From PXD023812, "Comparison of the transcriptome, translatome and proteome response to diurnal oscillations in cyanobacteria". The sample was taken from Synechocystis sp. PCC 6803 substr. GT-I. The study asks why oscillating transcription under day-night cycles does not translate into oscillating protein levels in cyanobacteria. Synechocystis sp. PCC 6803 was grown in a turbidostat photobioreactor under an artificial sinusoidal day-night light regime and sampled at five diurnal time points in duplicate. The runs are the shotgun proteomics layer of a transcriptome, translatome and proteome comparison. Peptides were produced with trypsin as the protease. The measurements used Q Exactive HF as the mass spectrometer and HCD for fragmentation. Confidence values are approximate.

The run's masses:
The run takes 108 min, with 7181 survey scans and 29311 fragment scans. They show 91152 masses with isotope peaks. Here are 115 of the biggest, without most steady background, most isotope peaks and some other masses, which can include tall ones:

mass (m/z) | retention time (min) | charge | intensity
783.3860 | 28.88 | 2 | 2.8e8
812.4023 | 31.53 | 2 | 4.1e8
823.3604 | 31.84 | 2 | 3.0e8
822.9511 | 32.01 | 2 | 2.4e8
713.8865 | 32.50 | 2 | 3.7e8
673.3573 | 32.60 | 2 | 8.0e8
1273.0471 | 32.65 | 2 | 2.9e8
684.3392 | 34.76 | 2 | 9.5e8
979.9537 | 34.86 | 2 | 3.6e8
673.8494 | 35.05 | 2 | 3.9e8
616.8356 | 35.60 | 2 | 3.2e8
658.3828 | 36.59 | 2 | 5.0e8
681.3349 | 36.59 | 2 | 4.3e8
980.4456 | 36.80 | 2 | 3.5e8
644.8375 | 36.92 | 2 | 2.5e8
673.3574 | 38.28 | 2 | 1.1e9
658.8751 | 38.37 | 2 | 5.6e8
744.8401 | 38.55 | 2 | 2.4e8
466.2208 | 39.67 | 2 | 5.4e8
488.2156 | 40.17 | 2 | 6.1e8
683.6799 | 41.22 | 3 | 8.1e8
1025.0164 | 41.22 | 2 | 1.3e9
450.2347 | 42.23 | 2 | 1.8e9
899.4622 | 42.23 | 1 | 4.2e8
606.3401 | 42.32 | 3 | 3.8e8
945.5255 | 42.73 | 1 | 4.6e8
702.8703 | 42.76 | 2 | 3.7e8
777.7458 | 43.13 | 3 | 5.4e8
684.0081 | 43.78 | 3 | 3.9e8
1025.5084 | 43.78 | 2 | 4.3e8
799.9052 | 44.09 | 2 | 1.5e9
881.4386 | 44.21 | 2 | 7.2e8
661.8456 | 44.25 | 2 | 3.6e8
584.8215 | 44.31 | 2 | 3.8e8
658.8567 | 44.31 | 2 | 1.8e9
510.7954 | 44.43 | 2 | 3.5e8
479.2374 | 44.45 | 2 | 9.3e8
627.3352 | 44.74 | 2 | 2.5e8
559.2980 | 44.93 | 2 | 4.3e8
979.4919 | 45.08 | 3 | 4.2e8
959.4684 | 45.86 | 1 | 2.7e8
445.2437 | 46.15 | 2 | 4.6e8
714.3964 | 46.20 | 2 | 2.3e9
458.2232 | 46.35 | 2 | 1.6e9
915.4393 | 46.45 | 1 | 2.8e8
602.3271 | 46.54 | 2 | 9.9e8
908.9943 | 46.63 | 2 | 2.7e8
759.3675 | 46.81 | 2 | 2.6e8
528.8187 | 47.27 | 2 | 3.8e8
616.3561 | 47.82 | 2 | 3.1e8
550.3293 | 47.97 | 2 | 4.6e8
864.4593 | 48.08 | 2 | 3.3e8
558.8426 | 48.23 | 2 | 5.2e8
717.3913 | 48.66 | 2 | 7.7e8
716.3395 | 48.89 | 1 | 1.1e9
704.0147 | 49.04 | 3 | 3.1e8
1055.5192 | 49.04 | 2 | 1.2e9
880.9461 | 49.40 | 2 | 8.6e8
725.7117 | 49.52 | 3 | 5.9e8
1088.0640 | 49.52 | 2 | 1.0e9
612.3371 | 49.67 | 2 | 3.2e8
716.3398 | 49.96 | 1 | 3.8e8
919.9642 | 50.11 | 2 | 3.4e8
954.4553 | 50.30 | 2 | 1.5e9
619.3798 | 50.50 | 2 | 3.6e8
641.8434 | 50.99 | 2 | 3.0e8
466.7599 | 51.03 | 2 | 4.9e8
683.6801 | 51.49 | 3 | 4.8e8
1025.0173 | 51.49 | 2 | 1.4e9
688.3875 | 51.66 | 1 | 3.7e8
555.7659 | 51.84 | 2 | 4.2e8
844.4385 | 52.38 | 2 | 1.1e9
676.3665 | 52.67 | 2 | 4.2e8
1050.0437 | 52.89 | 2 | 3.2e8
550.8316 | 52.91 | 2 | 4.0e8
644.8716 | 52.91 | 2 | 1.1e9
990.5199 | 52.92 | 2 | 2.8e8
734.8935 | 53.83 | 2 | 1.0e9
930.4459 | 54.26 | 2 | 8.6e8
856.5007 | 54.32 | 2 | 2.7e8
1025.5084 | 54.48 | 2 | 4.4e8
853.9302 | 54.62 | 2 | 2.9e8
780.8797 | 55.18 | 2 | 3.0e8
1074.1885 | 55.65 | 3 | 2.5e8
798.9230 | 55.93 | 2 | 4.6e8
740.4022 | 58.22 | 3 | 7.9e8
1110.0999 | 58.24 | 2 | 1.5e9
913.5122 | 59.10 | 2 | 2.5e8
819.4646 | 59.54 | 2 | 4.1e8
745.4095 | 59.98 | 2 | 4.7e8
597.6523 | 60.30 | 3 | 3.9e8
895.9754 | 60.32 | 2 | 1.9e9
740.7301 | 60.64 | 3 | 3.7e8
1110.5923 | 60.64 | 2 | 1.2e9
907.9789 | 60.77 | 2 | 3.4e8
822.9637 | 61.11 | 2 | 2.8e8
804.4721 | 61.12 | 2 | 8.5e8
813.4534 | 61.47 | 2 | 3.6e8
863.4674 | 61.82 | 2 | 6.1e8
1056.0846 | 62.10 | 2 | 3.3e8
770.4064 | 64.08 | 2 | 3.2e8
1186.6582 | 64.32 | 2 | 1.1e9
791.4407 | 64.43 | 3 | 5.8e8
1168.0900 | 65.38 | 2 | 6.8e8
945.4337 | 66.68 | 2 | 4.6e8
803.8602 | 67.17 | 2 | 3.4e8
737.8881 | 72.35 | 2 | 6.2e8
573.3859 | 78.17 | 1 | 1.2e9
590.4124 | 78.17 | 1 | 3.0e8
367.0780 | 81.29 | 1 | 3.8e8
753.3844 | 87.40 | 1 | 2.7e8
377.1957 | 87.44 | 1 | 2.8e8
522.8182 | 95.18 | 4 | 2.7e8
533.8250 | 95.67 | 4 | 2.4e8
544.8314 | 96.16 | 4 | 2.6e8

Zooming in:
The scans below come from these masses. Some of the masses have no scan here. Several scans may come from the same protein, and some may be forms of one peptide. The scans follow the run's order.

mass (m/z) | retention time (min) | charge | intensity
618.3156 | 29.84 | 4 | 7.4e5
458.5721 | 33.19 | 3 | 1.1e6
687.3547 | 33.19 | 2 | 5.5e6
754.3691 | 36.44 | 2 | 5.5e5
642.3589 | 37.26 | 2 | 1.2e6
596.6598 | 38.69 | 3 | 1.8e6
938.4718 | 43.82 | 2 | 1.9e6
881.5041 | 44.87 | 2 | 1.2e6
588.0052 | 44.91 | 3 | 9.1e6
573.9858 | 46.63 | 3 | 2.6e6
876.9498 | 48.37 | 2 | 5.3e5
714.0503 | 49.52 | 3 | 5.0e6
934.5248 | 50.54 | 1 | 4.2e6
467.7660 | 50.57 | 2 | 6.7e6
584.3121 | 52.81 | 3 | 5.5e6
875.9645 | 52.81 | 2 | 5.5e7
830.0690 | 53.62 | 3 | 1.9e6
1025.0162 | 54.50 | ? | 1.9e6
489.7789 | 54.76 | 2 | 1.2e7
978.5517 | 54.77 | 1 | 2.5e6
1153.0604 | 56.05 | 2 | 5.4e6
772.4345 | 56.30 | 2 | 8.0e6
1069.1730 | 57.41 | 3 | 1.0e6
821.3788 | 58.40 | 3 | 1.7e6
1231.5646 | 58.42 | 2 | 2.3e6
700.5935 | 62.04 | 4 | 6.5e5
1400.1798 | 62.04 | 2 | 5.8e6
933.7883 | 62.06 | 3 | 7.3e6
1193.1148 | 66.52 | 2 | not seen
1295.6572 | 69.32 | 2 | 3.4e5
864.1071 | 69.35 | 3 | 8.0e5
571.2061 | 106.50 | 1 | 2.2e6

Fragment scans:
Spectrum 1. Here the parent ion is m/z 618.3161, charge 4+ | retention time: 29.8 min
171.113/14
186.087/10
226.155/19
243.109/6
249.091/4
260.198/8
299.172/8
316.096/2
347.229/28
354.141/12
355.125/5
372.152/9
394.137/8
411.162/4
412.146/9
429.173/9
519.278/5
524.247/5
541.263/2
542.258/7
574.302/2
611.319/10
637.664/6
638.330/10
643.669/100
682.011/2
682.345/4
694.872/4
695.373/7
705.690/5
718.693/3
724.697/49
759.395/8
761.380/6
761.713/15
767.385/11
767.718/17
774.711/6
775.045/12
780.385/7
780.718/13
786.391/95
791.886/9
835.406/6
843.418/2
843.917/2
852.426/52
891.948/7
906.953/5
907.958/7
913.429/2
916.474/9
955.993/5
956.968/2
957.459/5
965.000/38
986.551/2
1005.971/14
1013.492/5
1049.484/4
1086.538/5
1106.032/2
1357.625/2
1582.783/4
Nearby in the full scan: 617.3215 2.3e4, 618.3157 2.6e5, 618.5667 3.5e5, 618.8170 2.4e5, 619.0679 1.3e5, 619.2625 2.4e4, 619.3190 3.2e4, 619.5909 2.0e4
What each peak is: 260.20 y2, 347.23 y3, 519.28 y5, 574.30 y10(2+), 638.33 y11(2+), 694.87 y12(2+), 759.40 y13(2+), 852.43 y15(2+), 916.47 y16(2+), 611.32 y16(3+), 965.00 y17(2+), 643.67 y17(3+), 682.01 y18(3+), 705.69 y19(3+), 1086.54 y20(2+), 724.70 y20(3+), 767.39 y21(3+), 786.39 y22(3+), 171.11 b2, 299.17 b3, 542.26 b6, 1106.03 b21(2+), 843.42 y15-H2O(2+), 843.92 y15-NH3(2+), 907.96 y16-NH3(2+), 955.99 y17-H2O(2+), 524.25 b6-H2O, 186.09 internal GQ, 226.16 internal PK, 243.11 internal GQG, 372.15 internal QGAD, 541.26 internal PKGEE, 682.35 y18(3+) isotope, 695.37 y12(2+) isotope, 767.72 y21(3+) isotope
Putative peptide: IGQGADPKGEEIQTLREEGN[+0.9840]SLK
Certainty: confident, 98%
Protein: Serine--tRNA ligase (serS, P73201)

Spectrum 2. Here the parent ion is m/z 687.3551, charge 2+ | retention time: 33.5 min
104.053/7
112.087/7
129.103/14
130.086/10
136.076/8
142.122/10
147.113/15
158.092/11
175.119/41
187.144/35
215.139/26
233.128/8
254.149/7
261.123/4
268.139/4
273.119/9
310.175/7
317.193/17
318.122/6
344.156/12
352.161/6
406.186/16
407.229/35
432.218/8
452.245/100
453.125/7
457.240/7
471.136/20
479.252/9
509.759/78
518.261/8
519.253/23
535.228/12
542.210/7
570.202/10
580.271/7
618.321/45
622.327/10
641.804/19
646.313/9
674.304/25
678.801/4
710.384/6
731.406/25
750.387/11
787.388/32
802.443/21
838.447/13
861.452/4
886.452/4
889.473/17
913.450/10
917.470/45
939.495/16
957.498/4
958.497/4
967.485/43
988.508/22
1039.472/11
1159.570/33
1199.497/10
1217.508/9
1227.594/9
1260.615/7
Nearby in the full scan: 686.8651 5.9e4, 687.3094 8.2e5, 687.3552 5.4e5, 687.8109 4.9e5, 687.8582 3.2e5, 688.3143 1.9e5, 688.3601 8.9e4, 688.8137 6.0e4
What each peak is: 147.11 y1, 310.18 y2, 407.23 y3, 268.14 b2, 710.38 b6, 838.45 b7, 967.49 b8, 1227.59 b10, 129.10 y1-H2O, 130.09 y1-NH3, 518.26 y4-H2O, 519.25 y4-NH3, 646.31 y5-H2O, 580.27 b5-NH3, 939.50 a8, 112.09 Imm-R-NH3, 136.08 Imm-Y
Putative peptide: [-17.0265]-QRIESIQEPYK
Certainty: confident, 99%
Protein: Threonine--tRNA ligase (thrS, Q55806)

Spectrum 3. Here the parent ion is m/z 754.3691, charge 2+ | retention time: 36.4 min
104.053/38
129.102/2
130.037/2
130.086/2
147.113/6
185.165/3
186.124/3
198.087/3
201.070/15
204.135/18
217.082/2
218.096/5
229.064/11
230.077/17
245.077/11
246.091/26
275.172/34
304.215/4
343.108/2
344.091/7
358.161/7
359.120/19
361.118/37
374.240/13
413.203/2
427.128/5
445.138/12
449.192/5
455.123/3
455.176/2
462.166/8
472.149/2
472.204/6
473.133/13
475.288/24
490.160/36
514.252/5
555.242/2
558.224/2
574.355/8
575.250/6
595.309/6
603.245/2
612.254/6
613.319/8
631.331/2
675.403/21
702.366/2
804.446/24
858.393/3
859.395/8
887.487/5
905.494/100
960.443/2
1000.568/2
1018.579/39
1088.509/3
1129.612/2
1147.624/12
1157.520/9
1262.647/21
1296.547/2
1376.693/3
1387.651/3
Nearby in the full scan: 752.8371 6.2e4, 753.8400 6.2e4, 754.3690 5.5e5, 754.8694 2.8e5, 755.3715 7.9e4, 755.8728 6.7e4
What each peak is: 147.11 y1, 204.14 y2, 275.17 y3, 374.24 y4, 475.29 y5, 574.36 y6, 675.40 y7, 804.45 y8, 905.49 y9, 1018.58 y10, 1147.62 y11, 1262.65 y12, 1376.69 y13, 246.09 b2, 361.12 b3, 490.16 b4, 603.25 b5, 129.10 y1-H2O, 130.09 y1-NH3, 186.12 y2-H2O, 887.49 y9-H2O, 1000.57 y10-H2O, 1129.61 y11-H2O, 229.06 b2-NH3, 343.11 b3-H2O, 344.09 b3-NH3, 472.15 b4-H2O, 473.13 b4-NH3, 218.10 a2, 462.17 a4, 575.25 a5, 217.08 internal DE-CO, 230.08 internal ND, 245.08 internal DE, 358.16 internal DEI, 359.12 internal NDE, 472.20 internal NDEI, 104.05 Imm-M
Putative peptide: MNDEITETVTVAGK
Certainty: confident, 99%
Protein: Diaminopimelate decarboxylase (lysA, Q55484)

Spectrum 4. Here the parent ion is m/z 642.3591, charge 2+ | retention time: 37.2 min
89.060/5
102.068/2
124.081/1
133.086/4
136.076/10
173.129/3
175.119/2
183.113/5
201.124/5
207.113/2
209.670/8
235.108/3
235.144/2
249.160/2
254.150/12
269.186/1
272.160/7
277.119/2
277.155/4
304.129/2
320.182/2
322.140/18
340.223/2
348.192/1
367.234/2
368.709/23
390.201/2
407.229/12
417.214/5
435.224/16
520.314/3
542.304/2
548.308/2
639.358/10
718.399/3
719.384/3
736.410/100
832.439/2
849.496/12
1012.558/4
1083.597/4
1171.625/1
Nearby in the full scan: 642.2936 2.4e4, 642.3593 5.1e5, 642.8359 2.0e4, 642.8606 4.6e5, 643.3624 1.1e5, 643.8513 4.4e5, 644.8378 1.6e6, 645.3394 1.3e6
What each peak is: 175.12 y1, 542.30 y6, 639.36 y7, 320.18 y7(2+), 736.41 y8, 368.71 y8(2+), 849.50 y9, 1012.56 y10, 1083.60 y11, 201.12 b2, 272.16 b3, 435.22 b4, 548.31 b5, 719.38 y8-NH3, 183.11 b2-H2O, 254.15 b3-H2O, 417.21 b4-H2O, 173.13 a2, 407.23 a4, 520.31 a5, 207.11 internal AY-CO, 235.11 internal AY, 249.16 internal YL-CO, 277.16 internal YL, 304.13 internal SAY-H2O, 322.14 internal SAY, 348.19 internal AYL, 136.08 Imm-Y
Putative peptide: ISAYLPPGGPGVR
Certainty: confident, 99%
Protein: Biotin carboxylase (accC, Q55160)

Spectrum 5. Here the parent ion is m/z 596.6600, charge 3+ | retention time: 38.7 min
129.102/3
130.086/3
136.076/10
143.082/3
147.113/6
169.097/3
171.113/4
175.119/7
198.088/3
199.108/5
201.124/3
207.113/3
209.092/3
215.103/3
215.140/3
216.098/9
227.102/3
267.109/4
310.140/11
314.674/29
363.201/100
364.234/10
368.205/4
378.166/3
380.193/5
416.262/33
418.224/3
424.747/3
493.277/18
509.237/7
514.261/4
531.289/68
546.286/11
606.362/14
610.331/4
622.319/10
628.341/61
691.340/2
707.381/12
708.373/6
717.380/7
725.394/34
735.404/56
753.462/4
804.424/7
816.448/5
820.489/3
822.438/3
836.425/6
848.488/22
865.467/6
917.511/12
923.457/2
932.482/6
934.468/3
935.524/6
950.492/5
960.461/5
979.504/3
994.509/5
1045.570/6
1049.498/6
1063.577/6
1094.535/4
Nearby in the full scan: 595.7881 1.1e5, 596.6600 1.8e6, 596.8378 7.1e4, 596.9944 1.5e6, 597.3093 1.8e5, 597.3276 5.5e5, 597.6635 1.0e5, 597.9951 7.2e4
What each peak is: 175.12 y1, 416.26 y4, 531.29 y5, 628.34 y6, 314.67 y6(2+), 725.39 y7, 363.20 y7(2+), 364.23 b3, 493.28 b4, 606.36 b5, 735.40 b6, 368.21 b6(2+), 848.49 b7, 424.75 b7(2+), 935.52 b8, 1063.58 b9, 514.26 y5-NH3, 708.37 y7-NH3, 836.43 y8-NH3, 923.46 y9-NH3, 917.51 b8-H2O, 1045.57 b9-H2O, 820.49 a7, 171.11 internal GI, 198.09 internal SQ-H2O, 201.12 internal IS, 216.10 internal SQ, 267.11 internal HE, 310.14 internal PPN[+0.9840], 380.19 internal LHE, 509.24 internal HELE
Putative peptide: ILHELEISQPPN[+0.9840]GIAR
Certainty: confident, 99%
Protein: Carbamoyl phosphate synthase large chain (carB, Q55756)

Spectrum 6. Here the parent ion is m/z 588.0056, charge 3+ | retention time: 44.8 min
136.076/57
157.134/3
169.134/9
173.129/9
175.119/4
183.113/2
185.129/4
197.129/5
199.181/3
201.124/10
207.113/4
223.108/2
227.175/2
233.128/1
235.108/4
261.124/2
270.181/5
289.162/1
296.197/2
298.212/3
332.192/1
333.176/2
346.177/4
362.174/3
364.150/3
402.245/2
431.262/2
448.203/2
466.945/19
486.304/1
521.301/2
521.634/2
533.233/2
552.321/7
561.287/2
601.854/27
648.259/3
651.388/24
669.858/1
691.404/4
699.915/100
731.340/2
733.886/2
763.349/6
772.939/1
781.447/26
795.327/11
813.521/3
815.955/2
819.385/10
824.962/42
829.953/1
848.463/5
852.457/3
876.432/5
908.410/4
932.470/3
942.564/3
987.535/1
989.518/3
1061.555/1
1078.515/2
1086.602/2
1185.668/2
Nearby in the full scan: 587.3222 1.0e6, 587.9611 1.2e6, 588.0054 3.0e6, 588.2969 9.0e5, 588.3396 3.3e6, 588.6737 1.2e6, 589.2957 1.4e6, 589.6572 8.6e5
What each peak is: 175.12 y1, 289.16 y3, 402.25 y4, 848.46 y8, 552.32 y10(2+), 601.85 y11(2+), 651.39 y12(2+), 699.92 y13(2+), 466.95 y13(3+), 781.45 y14(2+), 521.30 y14(3+), 824.96 y15(2+), 201.12 b2, 987.54 y9-NH3, 1086.60 y10-NH3, 1185.67 y11-NH3, 691.40 y13-NH3(2+), 772.94 y14-NH3(2+), 815.96 y15-H2O(2+), 183.11 b2-H2O, 346.18 b3-H2O, 173.13 a2, 169.13 internal PV-CO, 197.13 internal PV, 233.13 internal YP-CO, 261.12 internal YP, 270.18 internal VLG, 296.20 internal PVV, 298.21 internal VVV, 136.08 Imm-Y, 521.63 y14(3+) isotope
Putative peptide: ISYPVVVRPSYVLGGR
Certainty: confident, 99%
Protein: Carbamoyl phosphate synthase large chain (carB, Q55756)
Likely interfering peptide: AYELITTPLR/2 at m/z 588.84, with 235.11 b2, 364.15 b3, 486.30 y4, 813.52 y7, 942.56 y8

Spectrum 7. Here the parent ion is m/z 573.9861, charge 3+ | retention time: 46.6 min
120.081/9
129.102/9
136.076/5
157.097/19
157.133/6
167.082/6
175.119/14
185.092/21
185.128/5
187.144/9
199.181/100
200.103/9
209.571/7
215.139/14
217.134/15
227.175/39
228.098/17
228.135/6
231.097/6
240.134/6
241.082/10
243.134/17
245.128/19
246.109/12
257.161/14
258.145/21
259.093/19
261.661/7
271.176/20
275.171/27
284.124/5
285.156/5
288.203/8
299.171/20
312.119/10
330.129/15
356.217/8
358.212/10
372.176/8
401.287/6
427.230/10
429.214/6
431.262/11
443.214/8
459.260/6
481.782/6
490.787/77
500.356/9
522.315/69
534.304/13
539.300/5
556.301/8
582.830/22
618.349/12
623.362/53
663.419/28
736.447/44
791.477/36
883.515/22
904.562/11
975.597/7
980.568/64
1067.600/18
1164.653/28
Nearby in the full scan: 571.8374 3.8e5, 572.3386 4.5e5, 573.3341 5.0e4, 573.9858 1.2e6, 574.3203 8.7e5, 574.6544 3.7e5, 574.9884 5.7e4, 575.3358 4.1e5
What each peak is: 175.12 y1, 288.20 y2, 522.32 y4, 261.66 y4(2+), 623.36 y5, 736.45 y6, 883.52 y7, 980.57 y8, 490.79 y8(2+), 1067.60 y9, 534.30 y9(2+), 1164.65 y10, 582.83 y10(2+), 618.35 y11(2+), 227.18 b2, 356.22 b3, 556.30 b5, 271.18 y2-NH3, 481.78 y8-H2O(2+), 199.18 a2, 157.10 internal PS-CO, 167.08 internal PS-H2O, 185.09 internal PS, 187.14 internal LT-CO, 215.14 internal LT, 217.13 internal PF-CO, 231.10 internal EE-CO, 241.08 internal EE-H2O, 243.13 internal LE, 245.13 internal PF, 259.09 internal EE, 312.12 internal EEA-H2O, 330.13 internal EEA, 358.21 internal PFL, 372.18 internal LEE, 429.21 internal PSPF, 443.21 internal LEEA, 459.26 internal PFLT, 120.08 Imm-F
Putative peptide: LLEEAPSPFLTPHLR
Certainty: confident, 99%
Protein: Biotin carboxylase (accC, Q55160)

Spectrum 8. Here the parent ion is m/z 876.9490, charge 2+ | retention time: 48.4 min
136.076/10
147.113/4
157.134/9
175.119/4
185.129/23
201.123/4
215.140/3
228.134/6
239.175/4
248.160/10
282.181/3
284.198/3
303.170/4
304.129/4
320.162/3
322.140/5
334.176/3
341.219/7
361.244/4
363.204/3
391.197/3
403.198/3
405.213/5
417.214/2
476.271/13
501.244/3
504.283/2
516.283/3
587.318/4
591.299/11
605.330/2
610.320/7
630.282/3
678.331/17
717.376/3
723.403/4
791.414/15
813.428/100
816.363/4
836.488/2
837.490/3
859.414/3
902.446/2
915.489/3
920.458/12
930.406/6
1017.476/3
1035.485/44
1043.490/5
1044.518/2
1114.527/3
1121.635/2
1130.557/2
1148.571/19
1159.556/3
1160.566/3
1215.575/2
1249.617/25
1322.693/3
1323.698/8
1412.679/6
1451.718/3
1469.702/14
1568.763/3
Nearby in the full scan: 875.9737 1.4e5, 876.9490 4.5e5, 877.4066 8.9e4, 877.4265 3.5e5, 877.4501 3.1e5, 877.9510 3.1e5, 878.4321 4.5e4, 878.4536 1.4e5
What each peak is: 147.11 y1, 248.16 y2, 361.24 y3, 476.27 y4, 591.30 y5, 678.33 y6, 791.41 y7, 920.46 y8, 1035.49 y9, 1148.57 y10, 1249.62 y11, 1412.68 y12, 1469.70 y13, 1568.76 y14, 185.13 b2, 284.20 b3, 341.22 b4, 504.28 b5, 605.33 b6, 902.45 y8-H2O, 1017.48 y9-H2O, 1130.56 y10-H2O, 587.32 b6-H2O, 157.13 a2, 201.12 internal IS, 215.14 internal TL, 228.13 internal AVG, 304.13 internal GYT-H2O, 320.16 internal VGY, 322.14 internal GYT, 391.20 internal AVGY, 136.08 Imm-Y
Putative peptide: LAVGYTLN[+0.9840]EISN[+0.9840]DITK
Certainty: confident, 99%
Protein: Carbamoyl phosphate synthase large chain (carB, Q55756)

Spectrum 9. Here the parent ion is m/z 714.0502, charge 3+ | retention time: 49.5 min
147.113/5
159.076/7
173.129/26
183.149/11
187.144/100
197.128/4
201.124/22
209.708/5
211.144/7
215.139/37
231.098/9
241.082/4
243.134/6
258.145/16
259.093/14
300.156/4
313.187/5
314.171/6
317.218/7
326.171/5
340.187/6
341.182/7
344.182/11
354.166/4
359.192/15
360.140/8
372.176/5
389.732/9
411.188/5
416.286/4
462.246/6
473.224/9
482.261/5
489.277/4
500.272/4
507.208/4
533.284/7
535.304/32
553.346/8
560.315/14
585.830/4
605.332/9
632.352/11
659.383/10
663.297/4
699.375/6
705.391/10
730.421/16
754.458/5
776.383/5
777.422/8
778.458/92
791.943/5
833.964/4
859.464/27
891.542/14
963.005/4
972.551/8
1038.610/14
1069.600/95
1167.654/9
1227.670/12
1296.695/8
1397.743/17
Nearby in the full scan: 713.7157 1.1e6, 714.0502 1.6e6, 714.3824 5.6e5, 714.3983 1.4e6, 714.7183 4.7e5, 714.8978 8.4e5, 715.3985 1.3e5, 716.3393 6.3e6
What each peak is: 147.11 y1, 317.22 y3, 416.29 y4, 553.35 y5, 778.46 y7, 389.73 y7(2+), 891.54 y8, 1038.61 y9, 1167.65 y10, 1296.70 y11, 1397.74 y12, 699.38 y12(2+), 777.42 y14(2+), 833.96 y15(2+), 963.01 y17(2+), 215.14 b2, 344.18 b3, 473.22 b4, 197.13 b2-H2O, 326.17 b3-H2O, 187.14 a2, 173.13 internal VT-CO, 183.15 internal IP-CO, 201.12 internal VT, 211.14 internal IP, 231.10 internal TE, 241.08 internal EE-H2O, 243.13 internal LE, 258.15 internal GVT, 259.09 internal EE, 300.16 internal ELG, 354.17 internal LEE-H2O, 360.14 internal TEE, 372.18 internal LEE, 462.25 internal PQHV, 507.21 internal TEEF, 533.28 internal PQHVA, 632.35 internal PQHVAV
Putative peptide: TLEELGVTEEFIPQHVAVK picked at isotope +1
Certainty: confident, 99%
Protein: Carbamoyl phosphate synthase large chain (carB, Q55756)

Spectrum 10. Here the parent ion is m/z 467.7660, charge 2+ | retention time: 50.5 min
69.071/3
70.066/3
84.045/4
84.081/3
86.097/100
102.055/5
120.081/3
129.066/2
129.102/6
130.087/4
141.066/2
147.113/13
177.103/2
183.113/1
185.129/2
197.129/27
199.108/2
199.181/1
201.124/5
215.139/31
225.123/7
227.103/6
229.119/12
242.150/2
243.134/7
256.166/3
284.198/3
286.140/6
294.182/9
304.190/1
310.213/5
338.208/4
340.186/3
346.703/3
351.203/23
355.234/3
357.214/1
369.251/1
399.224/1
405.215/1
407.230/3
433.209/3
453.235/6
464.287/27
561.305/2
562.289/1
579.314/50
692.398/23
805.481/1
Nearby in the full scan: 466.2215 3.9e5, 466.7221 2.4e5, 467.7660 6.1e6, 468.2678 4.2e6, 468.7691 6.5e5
What each peak is: 147.11 y1, 294.18 y2, 351.20 y3, 464.29 y4, 579.31 y5, 692.40 y6, 346.70 y6(2+), 805.48 y7, 243.13 b2, 129.10 y1-H2O, 130.09 y1-NH3, 561.31 y5-H2O, 562.29 y5-NH3, 225.12 b2-H2O, 338.21 b3-H2O, 453.24 b4-H2O, 102.06 a1, 215.14 a2, 201.12 internal ID-CO, 229.12 internal ID, 286.14 internal DLG, 399.22 internal IDLG, 433.21 internal DLGF, 84.05 Imm-E-H2O, 84.08 Imm-K-NH3, 86.10 Imm-L/I, 120.08 Imm-F
Putative peptide: ELIDLGFK
Certainty: confident, 99%
Protein: Carbamoyl phosphate synthase large chain (carB, Q55756)

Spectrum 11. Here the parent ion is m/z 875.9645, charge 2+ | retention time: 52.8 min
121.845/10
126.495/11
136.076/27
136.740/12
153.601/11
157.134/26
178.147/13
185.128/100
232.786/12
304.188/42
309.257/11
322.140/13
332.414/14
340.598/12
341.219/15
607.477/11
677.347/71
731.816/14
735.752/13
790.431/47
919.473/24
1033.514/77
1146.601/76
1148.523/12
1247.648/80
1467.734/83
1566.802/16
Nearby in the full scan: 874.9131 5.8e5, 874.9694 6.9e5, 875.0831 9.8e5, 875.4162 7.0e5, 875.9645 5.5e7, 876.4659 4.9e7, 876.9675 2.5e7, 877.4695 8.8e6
Compared with scan 8, this peptide measures about 1.97 Da lighter. The peaks in common include scan 8's b2 and b4. Shifted by that mass: that scan's y9 to 1033.51, y10 to 1146.60, y11 to 1247.65, y13 to 1467.73, y14 to 1566.80.
What each peak is: 677.35 y6, 790.43 y7, 919.47 y8, 1033.51 y9, 1146.60 y10, 1247.65 y11, 1467.73 y13, 1566.80 y14, 185.13 b2, 341.22 b4, 157.13 a2, 322.14 internal GYT, 136.08 Imm-Y
Putative peptide: LAVGYTLNEISNDITK
Certainty: confident, 99%
Protein: Carbamoyl phosphate synthase large chain (carB, Q55756)

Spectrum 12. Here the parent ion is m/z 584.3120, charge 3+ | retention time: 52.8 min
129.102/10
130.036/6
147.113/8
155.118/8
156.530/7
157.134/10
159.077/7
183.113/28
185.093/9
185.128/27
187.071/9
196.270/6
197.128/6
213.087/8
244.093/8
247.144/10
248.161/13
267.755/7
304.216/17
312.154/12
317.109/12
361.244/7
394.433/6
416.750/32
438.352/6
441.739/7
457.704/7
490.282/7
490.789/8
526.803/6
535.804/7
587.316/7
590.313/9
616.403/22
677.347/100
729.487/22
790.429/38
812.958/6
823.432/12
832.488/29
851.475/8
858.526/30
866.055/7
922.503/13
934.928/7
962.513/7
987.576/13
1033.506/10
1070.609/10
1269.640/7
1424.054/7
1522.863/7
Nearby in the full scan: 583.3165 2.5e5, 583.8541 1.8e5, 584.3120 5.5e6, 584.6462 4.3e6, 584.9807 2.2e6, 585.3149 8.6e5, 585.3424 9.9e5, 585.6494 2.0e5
The same neutral mass as scan 11, at another charge and at about the same time. Recurring here: scan 11's b2, y6 and y7.
What each peak is: 147.11 y1, 248.16 y2, 361.24 y3, 590.31 y5, 677.35 y6, 790.43 y7, 185.13 b2, 129.10 y1-H2O, 587.32 b6-H2O, 157.13 a2, 317.11 internal SND
Putative peptide: LAVGYTLNEISNDITK
Certainty: confident, 99%
Protein: Carbamoyl phosphate synthase large chain (carB, Q55756)

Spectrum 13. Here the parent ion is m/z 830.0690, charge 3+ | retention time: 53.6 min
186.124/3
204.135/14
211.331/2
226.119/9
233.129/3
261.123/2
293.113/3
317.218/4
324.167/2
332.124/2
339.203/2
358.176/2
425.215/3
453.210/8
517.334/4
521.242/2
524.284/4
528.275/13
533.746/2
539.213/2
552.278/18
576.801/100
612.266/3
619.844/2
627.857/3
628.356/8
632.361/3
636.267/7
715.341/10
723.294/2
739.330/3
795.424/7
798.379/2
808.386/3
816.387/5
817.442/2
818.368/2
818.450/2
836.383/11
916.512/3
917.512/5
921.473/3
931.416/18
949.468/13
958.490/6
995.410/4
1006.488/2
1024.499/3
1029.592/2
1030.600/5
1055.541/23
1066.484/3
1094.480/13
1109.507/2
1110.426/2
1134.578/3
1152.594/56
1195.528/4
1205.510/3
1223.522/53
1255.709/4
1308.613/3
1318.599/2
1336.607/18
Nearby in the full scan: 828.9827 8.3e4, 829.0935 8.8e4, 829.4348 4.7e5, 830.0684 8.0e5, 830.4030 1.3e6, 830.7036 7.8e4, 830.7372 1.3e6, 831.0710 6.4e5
What each peak is: 204.14 y2, 317.22 y3, 517.33 y5, 632.36 y6, 795.42 y7, 958.49 y8, 1055.54 y9, 528.28 y9(2+), 1152.59 y10, 576.80 y10(2+), 453.21 b4, 552.28 b5, 715.34 b6, 358.18 b6(2+), 816.39 b7, 931.42 b8, 1094.48 b9, 1223.52 b10, 612.27 b10(2+), 1336.61 b11, 186.12 y2-H2O, 1134.58 y10-H2O, 798.38 b7-H2O, 1205.51 b10-H2O, 1318.60 b11-H2O, 425.22 a4, 524.28 a5, 1066.48 a9, 1195.53 a10, 1308.61 a11, 233.13 internal PY-CO, 261.12 internal PY, 293.11 internal YE, 324.17 internal SHV, 521.24 internal PPYY, 539.21 internal PYYD, 636.27 internal PPYYD, 723.29 internal PPYYDS, 739.33 internal PYYDSL
Putative peptide: IDSHVYTDYEIPPYYDSLIGK
Certainty: confident, 99%
Protein: Biotin carboxylase (accC, Q55160)

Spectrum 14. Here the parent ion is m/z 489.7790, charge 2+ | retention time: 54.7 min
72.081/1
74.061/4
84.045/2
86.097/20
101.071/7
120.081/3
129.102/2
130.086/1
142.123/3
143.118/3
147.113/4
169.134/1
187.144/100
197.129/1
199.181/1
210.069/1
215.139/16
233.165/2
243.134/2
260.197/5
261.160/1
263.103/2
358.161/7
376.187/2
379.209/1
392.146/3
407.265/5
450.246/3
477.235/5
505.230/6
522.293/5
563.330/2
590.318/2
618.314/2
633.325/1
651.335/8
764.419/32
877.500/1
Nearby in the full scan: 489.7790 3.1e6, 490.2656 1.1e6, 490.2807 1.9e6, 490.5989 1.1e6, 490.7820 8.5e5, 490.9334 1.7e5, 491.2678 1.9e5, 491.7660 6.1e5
What each peak is: 147.11 y1, 260.20 y2, 407.27 y3, 522.29 y4, 651.34 y5, 764.42 y6, 877.50 y7, 215.14 b2, 129.10 y1-H2O, 130.09 y1-NH3, 633.33 y5-H2O, 197.13 b2-H2O, 74.06 a1, 187.14 a2, 233.17 internal FL-CO, 243.13 internal LE, 261.16 internal FL, 263.10 internal DF, 358.16 internal LED, 376.19 internal DFL, 392.15 internal EDF, 505.23 internal LEDF, 84.05 Imm-E-H2O, 86.10 Imm-L/I, 120.08 Imm-F
Putative peptide: TILEDFLK
Certainty: confident, 99%
Protein: Threonine--tRNA ligase (thrS, Q55806)

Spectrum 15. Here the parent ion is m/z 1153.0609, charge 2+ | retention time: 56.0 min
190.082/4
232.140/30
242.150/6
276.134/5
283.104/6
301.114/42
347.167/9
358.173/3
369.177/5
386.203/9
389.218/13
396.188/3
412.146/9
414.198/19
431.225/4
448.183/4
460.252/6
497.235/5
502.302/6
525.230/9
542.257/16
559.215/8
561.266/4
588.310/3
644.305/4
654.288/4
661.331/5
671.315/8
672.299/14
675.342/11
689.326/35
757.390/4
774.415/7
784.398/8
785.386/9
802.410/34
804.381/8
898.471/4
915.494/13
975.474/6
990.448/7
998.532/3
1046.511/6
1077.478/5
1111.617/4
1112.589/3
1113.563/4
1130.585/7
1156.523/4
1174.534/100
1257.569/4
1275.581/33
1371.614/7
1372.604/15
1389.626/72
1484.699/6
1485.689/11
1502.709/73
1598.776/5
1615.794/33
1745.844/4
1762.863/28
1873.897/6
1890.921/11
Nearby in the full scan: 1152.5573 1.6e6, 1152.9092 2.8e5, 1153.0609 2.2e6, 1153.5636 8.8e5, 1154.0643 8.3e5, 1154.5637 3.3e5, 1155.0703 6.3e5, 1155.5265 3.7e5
What each peak is: 232.14 y2, 347.17 y3, 460.25 y4, 588.31 y5, 675.34 y6, 804.38 y7, 990.45 y9, 1077.48 y10, 1174.53 y11, 1275.58 y12, 1389.63 y13, 1502.71 y14, 1615.79 y15, 1762.86 y16, 1890.92 y17, 301.11 b3, 414.20 b4, 542.26 b5, 689.33 b6, 802.41 b7, 915.49 b8, 1130.59 b10, 1156.52 y11-H2O, 1257.57 y12-H2O, 1371.61 y13-H2O, 1372.60 y13-NH3, 1484.70 y14-H2O, 1485.69 y14-NH3, 1598.78 y15-NH3, 1745.84 y16-NH3, 1873.90 y17-NH3, 283.10 b3-H2O, 396.19 b4-H2O, 525.23 b5-NH3, 671.32 b6-H2O, 672.30 b6-NH3, 784.40 b7-H2O, 785.39 b7-NH3, 898.47 b8-NH3, 1113.56 b10-NH3, 386.20 a4, 661.33 a6, 774.42 a7, 242.15 internal QI, 276.13 internal QF, 389.22 internal IQF, 502.30 internal IQFI
Putative peptide: N[+0.9840]GQIQFIINTPSGEESQLDGR picked at isotope +1
Certainty: likely, 75%
Other candidates: NGQ[+0.9840]IQFIINTPSGEESQLDGR picked at isotope +1, unlikely, 10%
Protein: Carbamoyl phosphate synthase large chain (carB, Q55756)

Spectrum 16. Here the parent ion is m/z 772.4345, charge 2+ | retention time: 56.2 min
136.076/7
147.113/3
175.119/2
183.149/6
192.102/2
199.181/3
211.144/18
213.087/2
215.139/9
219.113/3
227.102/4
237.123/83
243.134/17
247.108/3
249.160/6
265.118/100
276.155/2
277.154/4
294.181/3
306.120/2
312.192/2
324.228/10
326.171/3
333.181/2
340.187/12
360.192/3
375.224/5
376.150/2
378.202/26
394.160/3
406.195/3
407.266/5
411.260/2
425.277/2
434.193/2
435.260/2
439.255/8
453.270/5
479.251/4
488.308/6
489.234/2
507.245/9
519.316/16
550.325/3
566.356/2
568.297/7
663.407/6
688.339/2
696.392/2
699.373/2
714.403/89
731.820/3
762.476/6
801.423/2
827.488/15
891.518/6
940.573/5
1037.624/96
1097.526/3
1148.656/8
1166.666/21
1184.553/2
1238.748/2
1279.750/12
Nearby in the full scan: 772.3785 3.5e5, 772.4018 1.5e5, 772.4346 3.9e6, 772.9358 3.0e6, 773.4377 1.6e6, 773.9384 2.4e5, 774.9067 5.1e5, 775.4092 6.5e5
What each peak is: 147.11 y1, 276.16 y2, 375.22 y3, 488.31 y4, 714.40 y6, 827.49 y7, 940.57 y8, 1037.62 y9, 519.32 y9(2+), 1166.67 y10, 1279.75 y11, 265.12 b2, 378.20 b3, 507.25 b4, 696.39 y6-H2O, 1148.66 y10-H2O, 247.11 b2-H2O, 360.19 b3-H2O, 489.23 b4-H2O, 699.37 b6-H2O, 237.12 a2, 479.25 a4, 183.15 internal PL-CO, 211.14 internal PL, 215.14 internal IE-CO, 227.10 internal EP, 243.13 internal IE, 249.16 internal YI-CO, 277.15 internal YI, 324.23 internal PLI, 340.19 internal IEP, 406.20 internal YIE, 439.26 internal PEIV, 453.27 internal IEPL, 550.33 internal PLIPE, 568.30 internal PEIVE, 663.41 internal PLIPEI, 136.08 Imm-Y
Putative peptide: TYIEPLIPEIVEK
Certainty: confident, 99%
Protein: Carbamoyl phosphate synthase large chain (carB, Q55756)

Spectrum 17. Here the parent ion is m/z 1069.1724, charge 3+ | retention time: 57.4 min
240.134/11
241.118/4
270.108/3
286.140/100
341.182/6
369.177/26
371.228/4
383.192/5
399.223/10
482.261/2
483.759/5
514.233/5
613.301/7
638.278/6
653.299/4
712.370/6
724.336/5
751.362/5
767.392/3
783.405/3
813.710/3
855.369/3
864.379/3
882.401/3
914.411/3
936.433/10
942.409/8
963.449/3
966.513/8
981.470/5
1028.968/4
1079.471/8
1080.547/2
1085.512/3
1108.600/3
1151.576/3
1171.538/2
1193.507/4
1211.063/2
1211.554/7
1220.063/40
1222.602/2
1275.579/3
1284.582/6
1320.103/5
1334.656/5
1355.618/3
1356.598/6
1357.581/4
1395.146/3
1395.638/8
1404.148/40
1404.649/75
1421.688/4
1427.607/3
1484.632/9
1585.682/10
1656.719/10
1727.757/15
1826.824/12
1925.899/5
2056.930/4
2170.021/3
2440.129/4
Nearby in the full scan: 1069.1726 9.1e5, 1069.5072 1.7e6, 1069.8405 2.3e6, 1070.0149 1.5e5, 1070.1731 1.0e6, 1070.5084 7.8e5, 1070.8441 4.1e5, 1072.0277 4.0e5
What each peak is: 653.30 y5, 724.34 y6, 942.41 y8, 1079.47 y9, 1193.51 y10, 1427.61 y12, 1484.63 y13, 1585.68 y14, 1656.72 y15, 1727.76 y16, 864.38 y16(2+), 1826.82 y17, 1925.90 y18, 963.45 y18(2+), 2056.93 y19, 1028.97 y19(2+), 2170.02 y20, 1085.51 y20(2+), 1171.54 y22(2+), 1220.06 y23(2+), 1284.58 y24(2+), 1320.10 y25(2+), 1355.62 y26(2+), 1404.15 y27(2+), 286.14 b3, 399.22 b4, 767.39 b8, 1211.06 y23-H2O(2+), 1211.55 y23-NH3(2+), 1275.58 y24-H2O(2+), 1395.15 y27-H2O(2+), 1395.64 y27-NH3(2+), 371.23 a4, 240.13 internal PAA, 270.11 internal PGD, 369.18 internal PAAE, 383.19 internal PGDI, 514.23 internal PGDIM, 613.30 internal PGDIMV, 1404.65 y27(2+) isotope
Putative peptide: DVALPAAEPGDIMVVAATGAYNHSMASNYNR
Certainty: confident, 99%
Protein: Diaminopimelate decarboxylase (lysA, Q55484)

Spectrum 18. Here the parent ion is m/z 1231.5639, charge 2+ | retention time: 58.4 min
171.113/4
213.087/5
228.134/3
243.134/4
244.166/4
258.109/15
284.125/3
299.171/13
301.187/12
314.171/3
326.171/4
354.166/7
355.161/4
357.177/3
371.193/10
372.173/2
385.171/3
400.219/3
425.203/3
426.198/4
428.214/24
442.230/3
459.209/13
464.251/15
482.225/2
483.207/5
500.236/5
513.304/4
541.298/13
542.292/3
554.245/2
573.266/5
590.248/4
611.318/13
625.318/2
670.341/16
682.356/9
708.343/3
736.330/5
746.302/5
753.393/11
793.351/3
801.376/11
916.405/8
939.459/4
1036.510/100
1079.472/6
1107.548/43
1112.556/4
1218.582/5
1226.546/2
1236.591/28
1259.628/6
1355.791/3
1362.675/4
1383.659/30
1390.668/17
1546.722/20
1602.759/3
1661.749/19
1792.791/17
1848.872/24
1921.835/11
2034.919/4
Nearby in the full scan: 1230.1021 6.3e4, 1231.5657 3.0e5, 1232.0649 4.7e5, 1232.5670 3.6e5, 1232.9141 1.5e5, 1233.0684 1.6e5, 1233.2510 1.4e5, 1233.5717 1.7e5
What each peak is: 244.17 y2, 301.19 y3, 464.25 y4, 611.32 y5, 682.36 y6, 753.39 y7, 939.46 y9, 1036.51 y10, 1107.55 y11, 1236.59 y12, 1383.66 y13, 1546.72 y14, 1661.75 y15, 1792.79 y16, 1921.84 y17, 2034.92 y18, 171.11 b2, 299.17 b3, 428.21 b4, 541.30 b5, 670.34 b6, 801.38 b7, 916.41 b8, 1079.47 b9, 1226.55 b10, 1218.58 y12-H2O, 400.22 a4, 513.30 a5, 228.13 internal VQ, 243.13 internal EL, 258.11 internal QE, 284.13 internal PGE, 355.16 internal EAPG, 357.18 internal VQE, 371.19 internal QEL, 426.20 internal PGEAA, 500.24 internal QELE, 573.27 internal PGEAAF
Putative peptide: AVQELEMDYFEAPGEAAFYGPK
Certainty: confident, 99%
Protein: Threonine--tRNA ligase (thrS, Q55806)

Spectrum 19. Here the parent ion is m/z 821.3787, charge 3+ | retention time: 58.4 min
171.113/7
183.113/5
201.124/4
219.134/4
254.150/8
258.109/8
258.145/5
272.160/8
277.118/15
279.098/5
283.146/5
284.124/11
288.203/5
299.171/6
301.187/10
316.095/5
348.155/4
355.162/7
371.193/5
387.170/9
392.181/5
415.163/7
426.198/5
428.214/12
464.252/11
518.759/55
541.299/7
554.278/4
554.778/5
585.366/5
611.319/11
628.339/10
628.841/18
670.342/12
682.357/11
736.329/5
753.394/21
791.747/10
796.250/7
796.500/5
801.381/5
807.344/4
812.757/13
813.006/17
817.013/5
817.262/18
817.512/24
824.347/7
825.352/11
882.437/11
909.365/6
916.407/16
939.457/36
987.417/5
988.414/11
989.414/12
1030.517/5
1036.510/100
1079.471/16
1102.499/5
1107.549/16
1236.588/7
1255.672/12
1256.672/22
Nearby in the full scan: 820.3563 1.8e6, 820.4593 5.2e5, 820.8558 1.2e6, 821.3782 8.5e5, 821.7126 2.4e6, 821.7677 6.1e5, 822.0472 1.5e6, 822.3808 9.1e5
The same neutral mass as scan 18, at another charge and at about the same time. The peaks in common include scan 18's y4, y5, y6, y7, y9, y10, y11 and y12.
What each peak is: 301.19 y3, 464.25 y4, 611.32 y5, 682.36 y6, 753.39 y7, 882.44 y8, 939.46 y9, 1036.51 y10, 518.76 y10(2+), 1107.55 y11, 554.28 y11(2+), 1236.59 y12, 171.11 b2, 299.17 b3, 428.21 b4, 541.30 b5, 670.34 b6, 801.38 b7, 916.41 b8, 1079.47 b9, 258.11 internal QE, 277.12 internal FE, 279.10 internal DY, 284.12 internal PGE, 348.16 internal FEA, 355.16 internal EAPG, 371.19 internal QEL, 426.20 internal PGEAA, 554.78 y11(2+) isotope
Putative peptide: AVQELEMDYFEAPGEAAFYGPK
Certainty: confident, 99%
Protein: Threonine--tRNA ligase (thrS, Q55806)

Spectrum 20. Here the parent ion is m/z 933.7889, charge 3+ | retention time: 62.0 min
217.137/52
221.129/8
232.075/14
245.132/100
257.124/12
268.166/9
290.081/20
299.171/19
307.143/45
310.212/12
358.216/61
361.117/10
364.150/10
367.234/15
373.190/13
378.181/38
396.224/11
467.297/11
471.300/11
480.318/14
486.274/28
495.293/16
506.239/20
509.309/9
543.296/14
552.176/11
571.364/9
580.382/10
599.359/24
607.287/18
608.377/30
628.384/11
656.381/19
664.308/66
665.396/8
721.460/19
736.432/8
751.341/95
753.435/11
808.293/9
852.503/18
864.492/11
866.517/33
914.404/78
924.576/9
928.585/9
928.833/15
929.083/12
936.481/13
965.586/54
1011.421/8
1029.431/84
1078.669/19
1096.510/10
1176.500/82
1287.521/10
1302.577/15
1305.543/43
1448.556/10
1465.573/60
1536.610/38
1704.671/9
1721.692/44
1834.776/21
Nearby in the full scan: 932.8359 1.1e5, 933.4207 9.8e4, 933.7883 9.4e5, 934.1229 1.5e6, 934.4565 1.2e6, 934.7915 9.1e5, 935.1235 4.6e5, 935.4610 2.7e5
What each peak is: 307.14 y2, 378.18 y3, 506.24 y4, 607.29 y5, 664.31 y6, 751.34 y7, 914.40 y8, 1029.43 y9, 1176.50 y10, 1305.54 y11, 1465.57 y12, 1536.61 y13, 1721.69 y15, 1834.78 y16, 245.13 b2, 358.22 b3, 471.30 b4, 599.36 b6, 656.38 b7, 753.44 b8, 866.52 b9, 965.59 b10, 1078.67 b11, 1011.42 y9-H2O, 1287.52 y11-H2O, 1448.56 y12-NH3, 1704.67 y15-NH3, 217.14 a2, 571.36 a6, 628.38 a7, 232.08 internal AC[+57.0215], 257.12 internal GQA, 268.17 internal GPI, 290.08 internal C[+57.0215]E, 299.17 internal IGQ, 310.21 internal PIV, 361.12 internal AC[+57.0215]E, 367.23 internal GPIV, 480.32 internal PIVIG, 552.18 internal C[+57.0215]EFD, 608.38 internal PIVIGQ
Putative peptide: IMILGAGPIVIGQAC[+57.0215]EFDYSGTQAC[+57.0215]K
Certainty: confident, 99%
Protein: Carbamoyl phosphate synthase large chain (carB, Q55756)

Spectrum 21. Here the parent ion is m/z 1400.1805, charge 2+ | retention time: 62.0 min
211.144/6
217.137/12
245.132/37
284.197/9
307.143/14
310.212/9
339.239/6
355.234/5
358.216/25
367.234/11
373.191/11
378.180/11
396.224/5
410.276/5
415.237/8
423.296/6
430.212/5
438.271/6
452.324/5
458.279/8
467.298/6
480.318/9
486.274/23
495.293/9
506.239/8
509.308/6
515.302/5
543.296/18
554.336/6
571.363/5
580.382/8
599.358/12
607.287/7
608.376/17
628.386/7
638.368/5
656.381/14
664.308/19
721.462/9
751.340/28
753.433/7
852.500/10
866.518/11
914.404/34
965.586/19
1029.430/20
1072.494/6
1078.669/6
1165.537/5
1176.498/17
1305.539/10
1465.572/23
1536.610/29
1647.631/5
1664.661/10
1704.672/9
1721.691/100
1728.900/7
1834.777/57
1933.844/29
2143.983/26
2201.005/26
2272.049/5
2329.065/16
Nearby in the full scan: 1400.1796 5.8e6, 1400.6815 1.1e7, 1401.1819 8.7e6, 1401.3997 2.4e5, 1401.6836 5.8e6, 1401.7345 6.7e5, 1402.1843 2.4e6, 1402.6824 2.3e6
Same neutral mass as scan 20, in a different charge state and at about the same time. Recurring here: that scan's y8, y9, y10, y11, y12, y13, y15 and y16.
What each peak is: 307.14 y2, 378.18 y3, 506.24 y4, 607.29 y5, 664.31 y6, 751.34 y7, 914.40 y8, 1029.43 y9, 1176.50 y10, 1305.54 y11, 1465.57 y12, 1536.61 y13, 1664.66 y14, 1721.69 y15, 1834.78 y16, 1933.84 y17, 2143.98 y19, 1072.49 y19(2+), 2201.01 y20, 2272.05 y21, 2329.07 y22, 245.13 b2, 358.22 b3, 599.36 b6, 656.38 b7, 753.43 b8, 866.52 b9, 965.59 b10, 1078.67 b11, 1647.63 y14-NH3, 1704.67 y15-NH3, 638.37 b7-H2O, 217.14 a2, 571.36 a6, 628.39 a7, 211.14 internal PI, 284.20 internal ILG, 310.21 internal PIV, 355.23 internal ILGA, 367.23 internal GPIV, 415.24 internal MILG, 423.30 internal PIVI, 480.32 internal PIVIG, 608.38 internal PIVIGQ
Putative peptide: IMILGAGPIVIGQAC[+57.0215]EFDYSGTQAC[+57.0215]K
Certainty: confident, 99%
Protein: Carbamoyl phosphate synthase large chain (carB, Q55756)

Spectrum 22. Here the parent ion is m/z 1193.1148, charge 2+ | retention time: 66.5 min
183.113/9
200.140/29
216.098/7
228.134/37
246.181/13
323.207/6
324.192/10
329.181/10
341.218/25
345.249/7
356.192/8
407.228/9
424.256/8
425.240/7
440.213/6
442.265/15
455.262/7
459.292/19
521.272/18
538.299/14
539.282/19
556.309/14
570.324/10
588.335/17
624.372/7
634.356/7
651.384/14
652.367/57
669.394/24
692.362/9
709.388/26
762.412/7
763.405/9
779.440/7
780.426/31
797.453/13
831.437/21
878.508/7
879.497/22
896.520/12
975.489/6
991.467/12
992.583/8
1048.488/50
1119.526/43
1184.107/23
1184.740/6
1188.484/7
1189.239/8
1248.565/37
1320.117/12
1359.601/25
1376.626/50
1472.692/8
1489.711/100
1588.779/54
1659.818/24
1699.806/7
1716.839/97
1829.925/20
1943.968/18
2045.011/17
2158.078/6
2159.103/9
What each peak is: 246.18 y2, 345.25 y3, 459.29 y4, 588.34 y5, 831.44 y7, 991.47 y8, 1048.49 y9, 1119.53 y10, 1248.57 y11, 1376.63 y12, 1489.71 y13, 1588.78 y14, 1659.82 y15, 1716.84 y16, 1829.93 y17, 1943.97 y18, 2045.01 y19, 228.13 b2, 341.22 b3, 442.27 b4, 556.31 b5, 669.39 b6, 797.45 b8, 896.52 b9, 570.32 y5-H2O, 1359.60 y12-NH3, 1472.69 y13-NH3, 1699.81 y16-NH3, 323.21 b3-H2O, 324.19 b3-NH3, 424.26 b4-H2O, 425.24 b4-NH3, 538.30 b5-H2O, 539.28 b5-NH3, 651.38 b6-H2O, 652.37 b6-NH3, 709.39 b7-NH3, 779.44 b8-H2O, 780.43 b8-NH3, 878.51 b9-H2O, 879.50 b9-NH3, 992.58 b10-NH3, 200.14 a2, 1184.11 p-H2O(2+), 216.10 internal TN, 329.18 internal LTN, 356.19 internal NLGA
Putative peptide: QVLTNLGAVLQEAGC[+57.0215]GWENVVK
Certainty: confident, 99%
Protein: RutC family protein slr0709 (slr0709, P52761)

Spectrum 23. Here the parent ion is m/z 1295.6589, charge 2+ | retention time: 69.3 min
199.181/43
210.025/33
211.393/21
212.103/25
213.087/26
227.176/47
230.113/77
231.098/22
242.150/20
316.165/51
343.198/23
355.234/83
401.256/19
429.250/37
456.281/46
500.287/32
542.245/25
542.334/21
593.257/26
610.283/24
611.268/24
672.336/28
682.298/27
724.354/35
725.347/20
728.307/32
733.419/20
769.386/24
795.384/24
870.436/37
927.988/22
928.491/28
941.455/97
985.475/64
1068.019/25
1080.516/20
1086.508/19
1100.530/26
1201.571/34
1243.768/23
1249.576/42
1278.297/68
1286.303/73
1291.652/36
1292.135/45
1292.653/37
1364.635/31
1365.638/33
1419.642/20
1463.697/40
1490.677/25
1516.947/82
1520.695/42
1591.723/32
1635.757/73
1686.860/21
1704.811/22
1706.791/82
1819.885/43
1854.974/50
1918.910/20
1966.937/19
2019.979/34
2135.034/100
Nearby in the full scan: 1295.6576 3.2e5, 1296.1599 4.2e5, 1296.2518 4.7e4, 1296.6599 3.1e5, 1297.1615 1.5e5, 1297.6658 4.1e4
What each peak is: 725.35 y6, 1100.53 y9, 1201.57 y10, 1364.64 y11, 1463.70 y12, 1635.76 y14, 1706.79 y15, 1819.89 y16, 1966.94 y17, 2135.03 y19, 1068.02 y19(2+), 227.18 b2, 355.23 b3, 456.28 b4, 2019.98 y18-H2O, 199.18 a2, 242.15 internal LAG, 316.17 internal PAF, 343.20 internal LQT, 429.25 internal PAFL, 500.29 internal PAFLA, 1365.64 y11 isotope
Putative peptide: ILQTPAFLAGDVYTN[+0.9840]FIEEHLTP
Certainty: probable, 95%
Protein: Biotin carboxylase (accC, Q55160)

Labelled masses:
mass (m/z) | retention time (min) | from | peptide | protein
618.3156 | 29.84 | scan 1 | IGQGADPKGEEIQTLREEGN[+0.9840]SLK | serS
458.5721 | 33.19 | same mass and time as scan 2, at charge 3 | [-17.0265]-QRIESIQEPYK | thrS
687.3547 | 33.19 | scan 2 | [-17.0265]-QRIESIQEPYK | thrS
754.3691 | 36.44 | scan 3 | MNDEITETVTVAGK | lysA
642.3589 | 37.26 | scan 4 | ISAYLPPGGPGVR | accC
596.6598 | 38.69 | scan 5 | ILHELEISQPPN[+0.9840]GIAR | carB
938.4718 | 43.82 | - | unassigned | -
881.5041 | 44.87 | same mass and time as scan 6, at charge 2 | ISYPVVVRPSYVLGGR | carB
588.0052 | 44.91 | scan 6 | ISYPVVVRPSYVLGGR | carB
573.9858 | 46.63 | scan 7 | LLEEAPSPFLTPHLR | accC
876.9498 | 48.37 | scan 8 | LAVGYTLN[+0.9840]EISN[+0.9840]DITK | carB
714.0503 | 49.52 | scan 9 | TLEELGVTEEFIPQHVAVK picked at isotope +1 | carB
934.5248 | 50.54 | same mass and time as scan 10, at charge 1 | ELIDLGFK | carB
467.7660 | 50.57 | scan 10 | ELIDLGFK | carB
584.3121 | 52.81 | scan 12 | LAVGYTLNEISNDITK | carB
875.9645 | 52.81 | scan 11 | LAVGYTLNEISNDITK | carB
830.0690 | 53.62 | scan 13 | IDSHVYTDYEIPPYYDSLIGK | accC
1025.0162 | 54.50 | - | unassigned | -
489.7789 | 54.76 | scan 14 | TILEDFLK | thrS
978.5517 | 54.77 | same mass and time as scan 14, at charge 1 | TILEDFLK | thrS
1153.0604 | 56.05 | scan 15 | N[+0.9840]GQIQFIINTPSGEESQLDGR picked at isotope +1 (uncertain) | carB
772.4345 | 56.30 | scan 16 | TYIEPLIPEIVEK | carB
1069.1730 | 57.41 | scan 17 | DVALPAAEPGDIMVVAATGAYNHSMASNYNR | lysA
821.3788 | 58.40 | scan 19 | AVQELEMDYFEAPGEAAFYGPK | thrS
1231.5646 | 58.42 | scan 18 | AVQELEMDYFEAPGEAAFYGPK | thrS
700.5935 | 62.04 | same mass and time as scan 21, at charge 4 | IMILGAGPIVIGQAC[+57.0215]EFDYSGTQAC[+57.0215]K | carB
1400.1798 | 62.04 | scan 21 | IMILGAGPIVIGQAC[+57.0215]EFDYSGTQAC[+57.0215]K | carB
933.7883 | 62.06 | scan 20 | IMILGAGPIVIGQAC[+57.0215]EFDYSGTQAC[+57.0215]K | carB
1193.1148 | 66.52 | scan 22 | QVLTNLGAVLQEAGC[+57.0215]GWENVVK | slr0709
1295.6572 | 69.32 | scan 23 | ILQTPAFLAGDVYTN[+0.9840]FIEEHLTP | accC
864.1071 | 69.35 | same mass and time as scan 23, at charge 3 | ILQTPAFLAGDVYTN[+0.9840]FIEEHLTP | accC
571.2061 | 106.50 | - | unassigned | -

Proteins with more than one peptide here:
- Scans 2, 14, 18 and 19: 3 peptides of Threonine--tRNA ligase (thrS, Q55806). These scans cover residues 100-110, 230-237 and 409-430 of its 603 residues.
- Scans 3 and 17: 2 peptides of Diaminopimelate decarboxylase (lysA, Q55484). These scans cover residues 377-390 and 401-431 of its 469 residues.
- Scans 4, 7, 13 and 23: 4 peptides of Biotin carboxylase (accC, Q55160). These scans cover residues 239-253, 356-389 and 426-448 of its 448 residues.
- Scans 5, 6, 8, 9, 10, 11, 12, 15, 16, 20 and 21: 8 peptides of Carbamoyl phosphate synthase large chain (carB, Q55756). These scans cover residues 10-35, 64-76, 327-342, 688-703, 715-730, 881-899, 971-978 and 1016-1036 of its 1081 residues.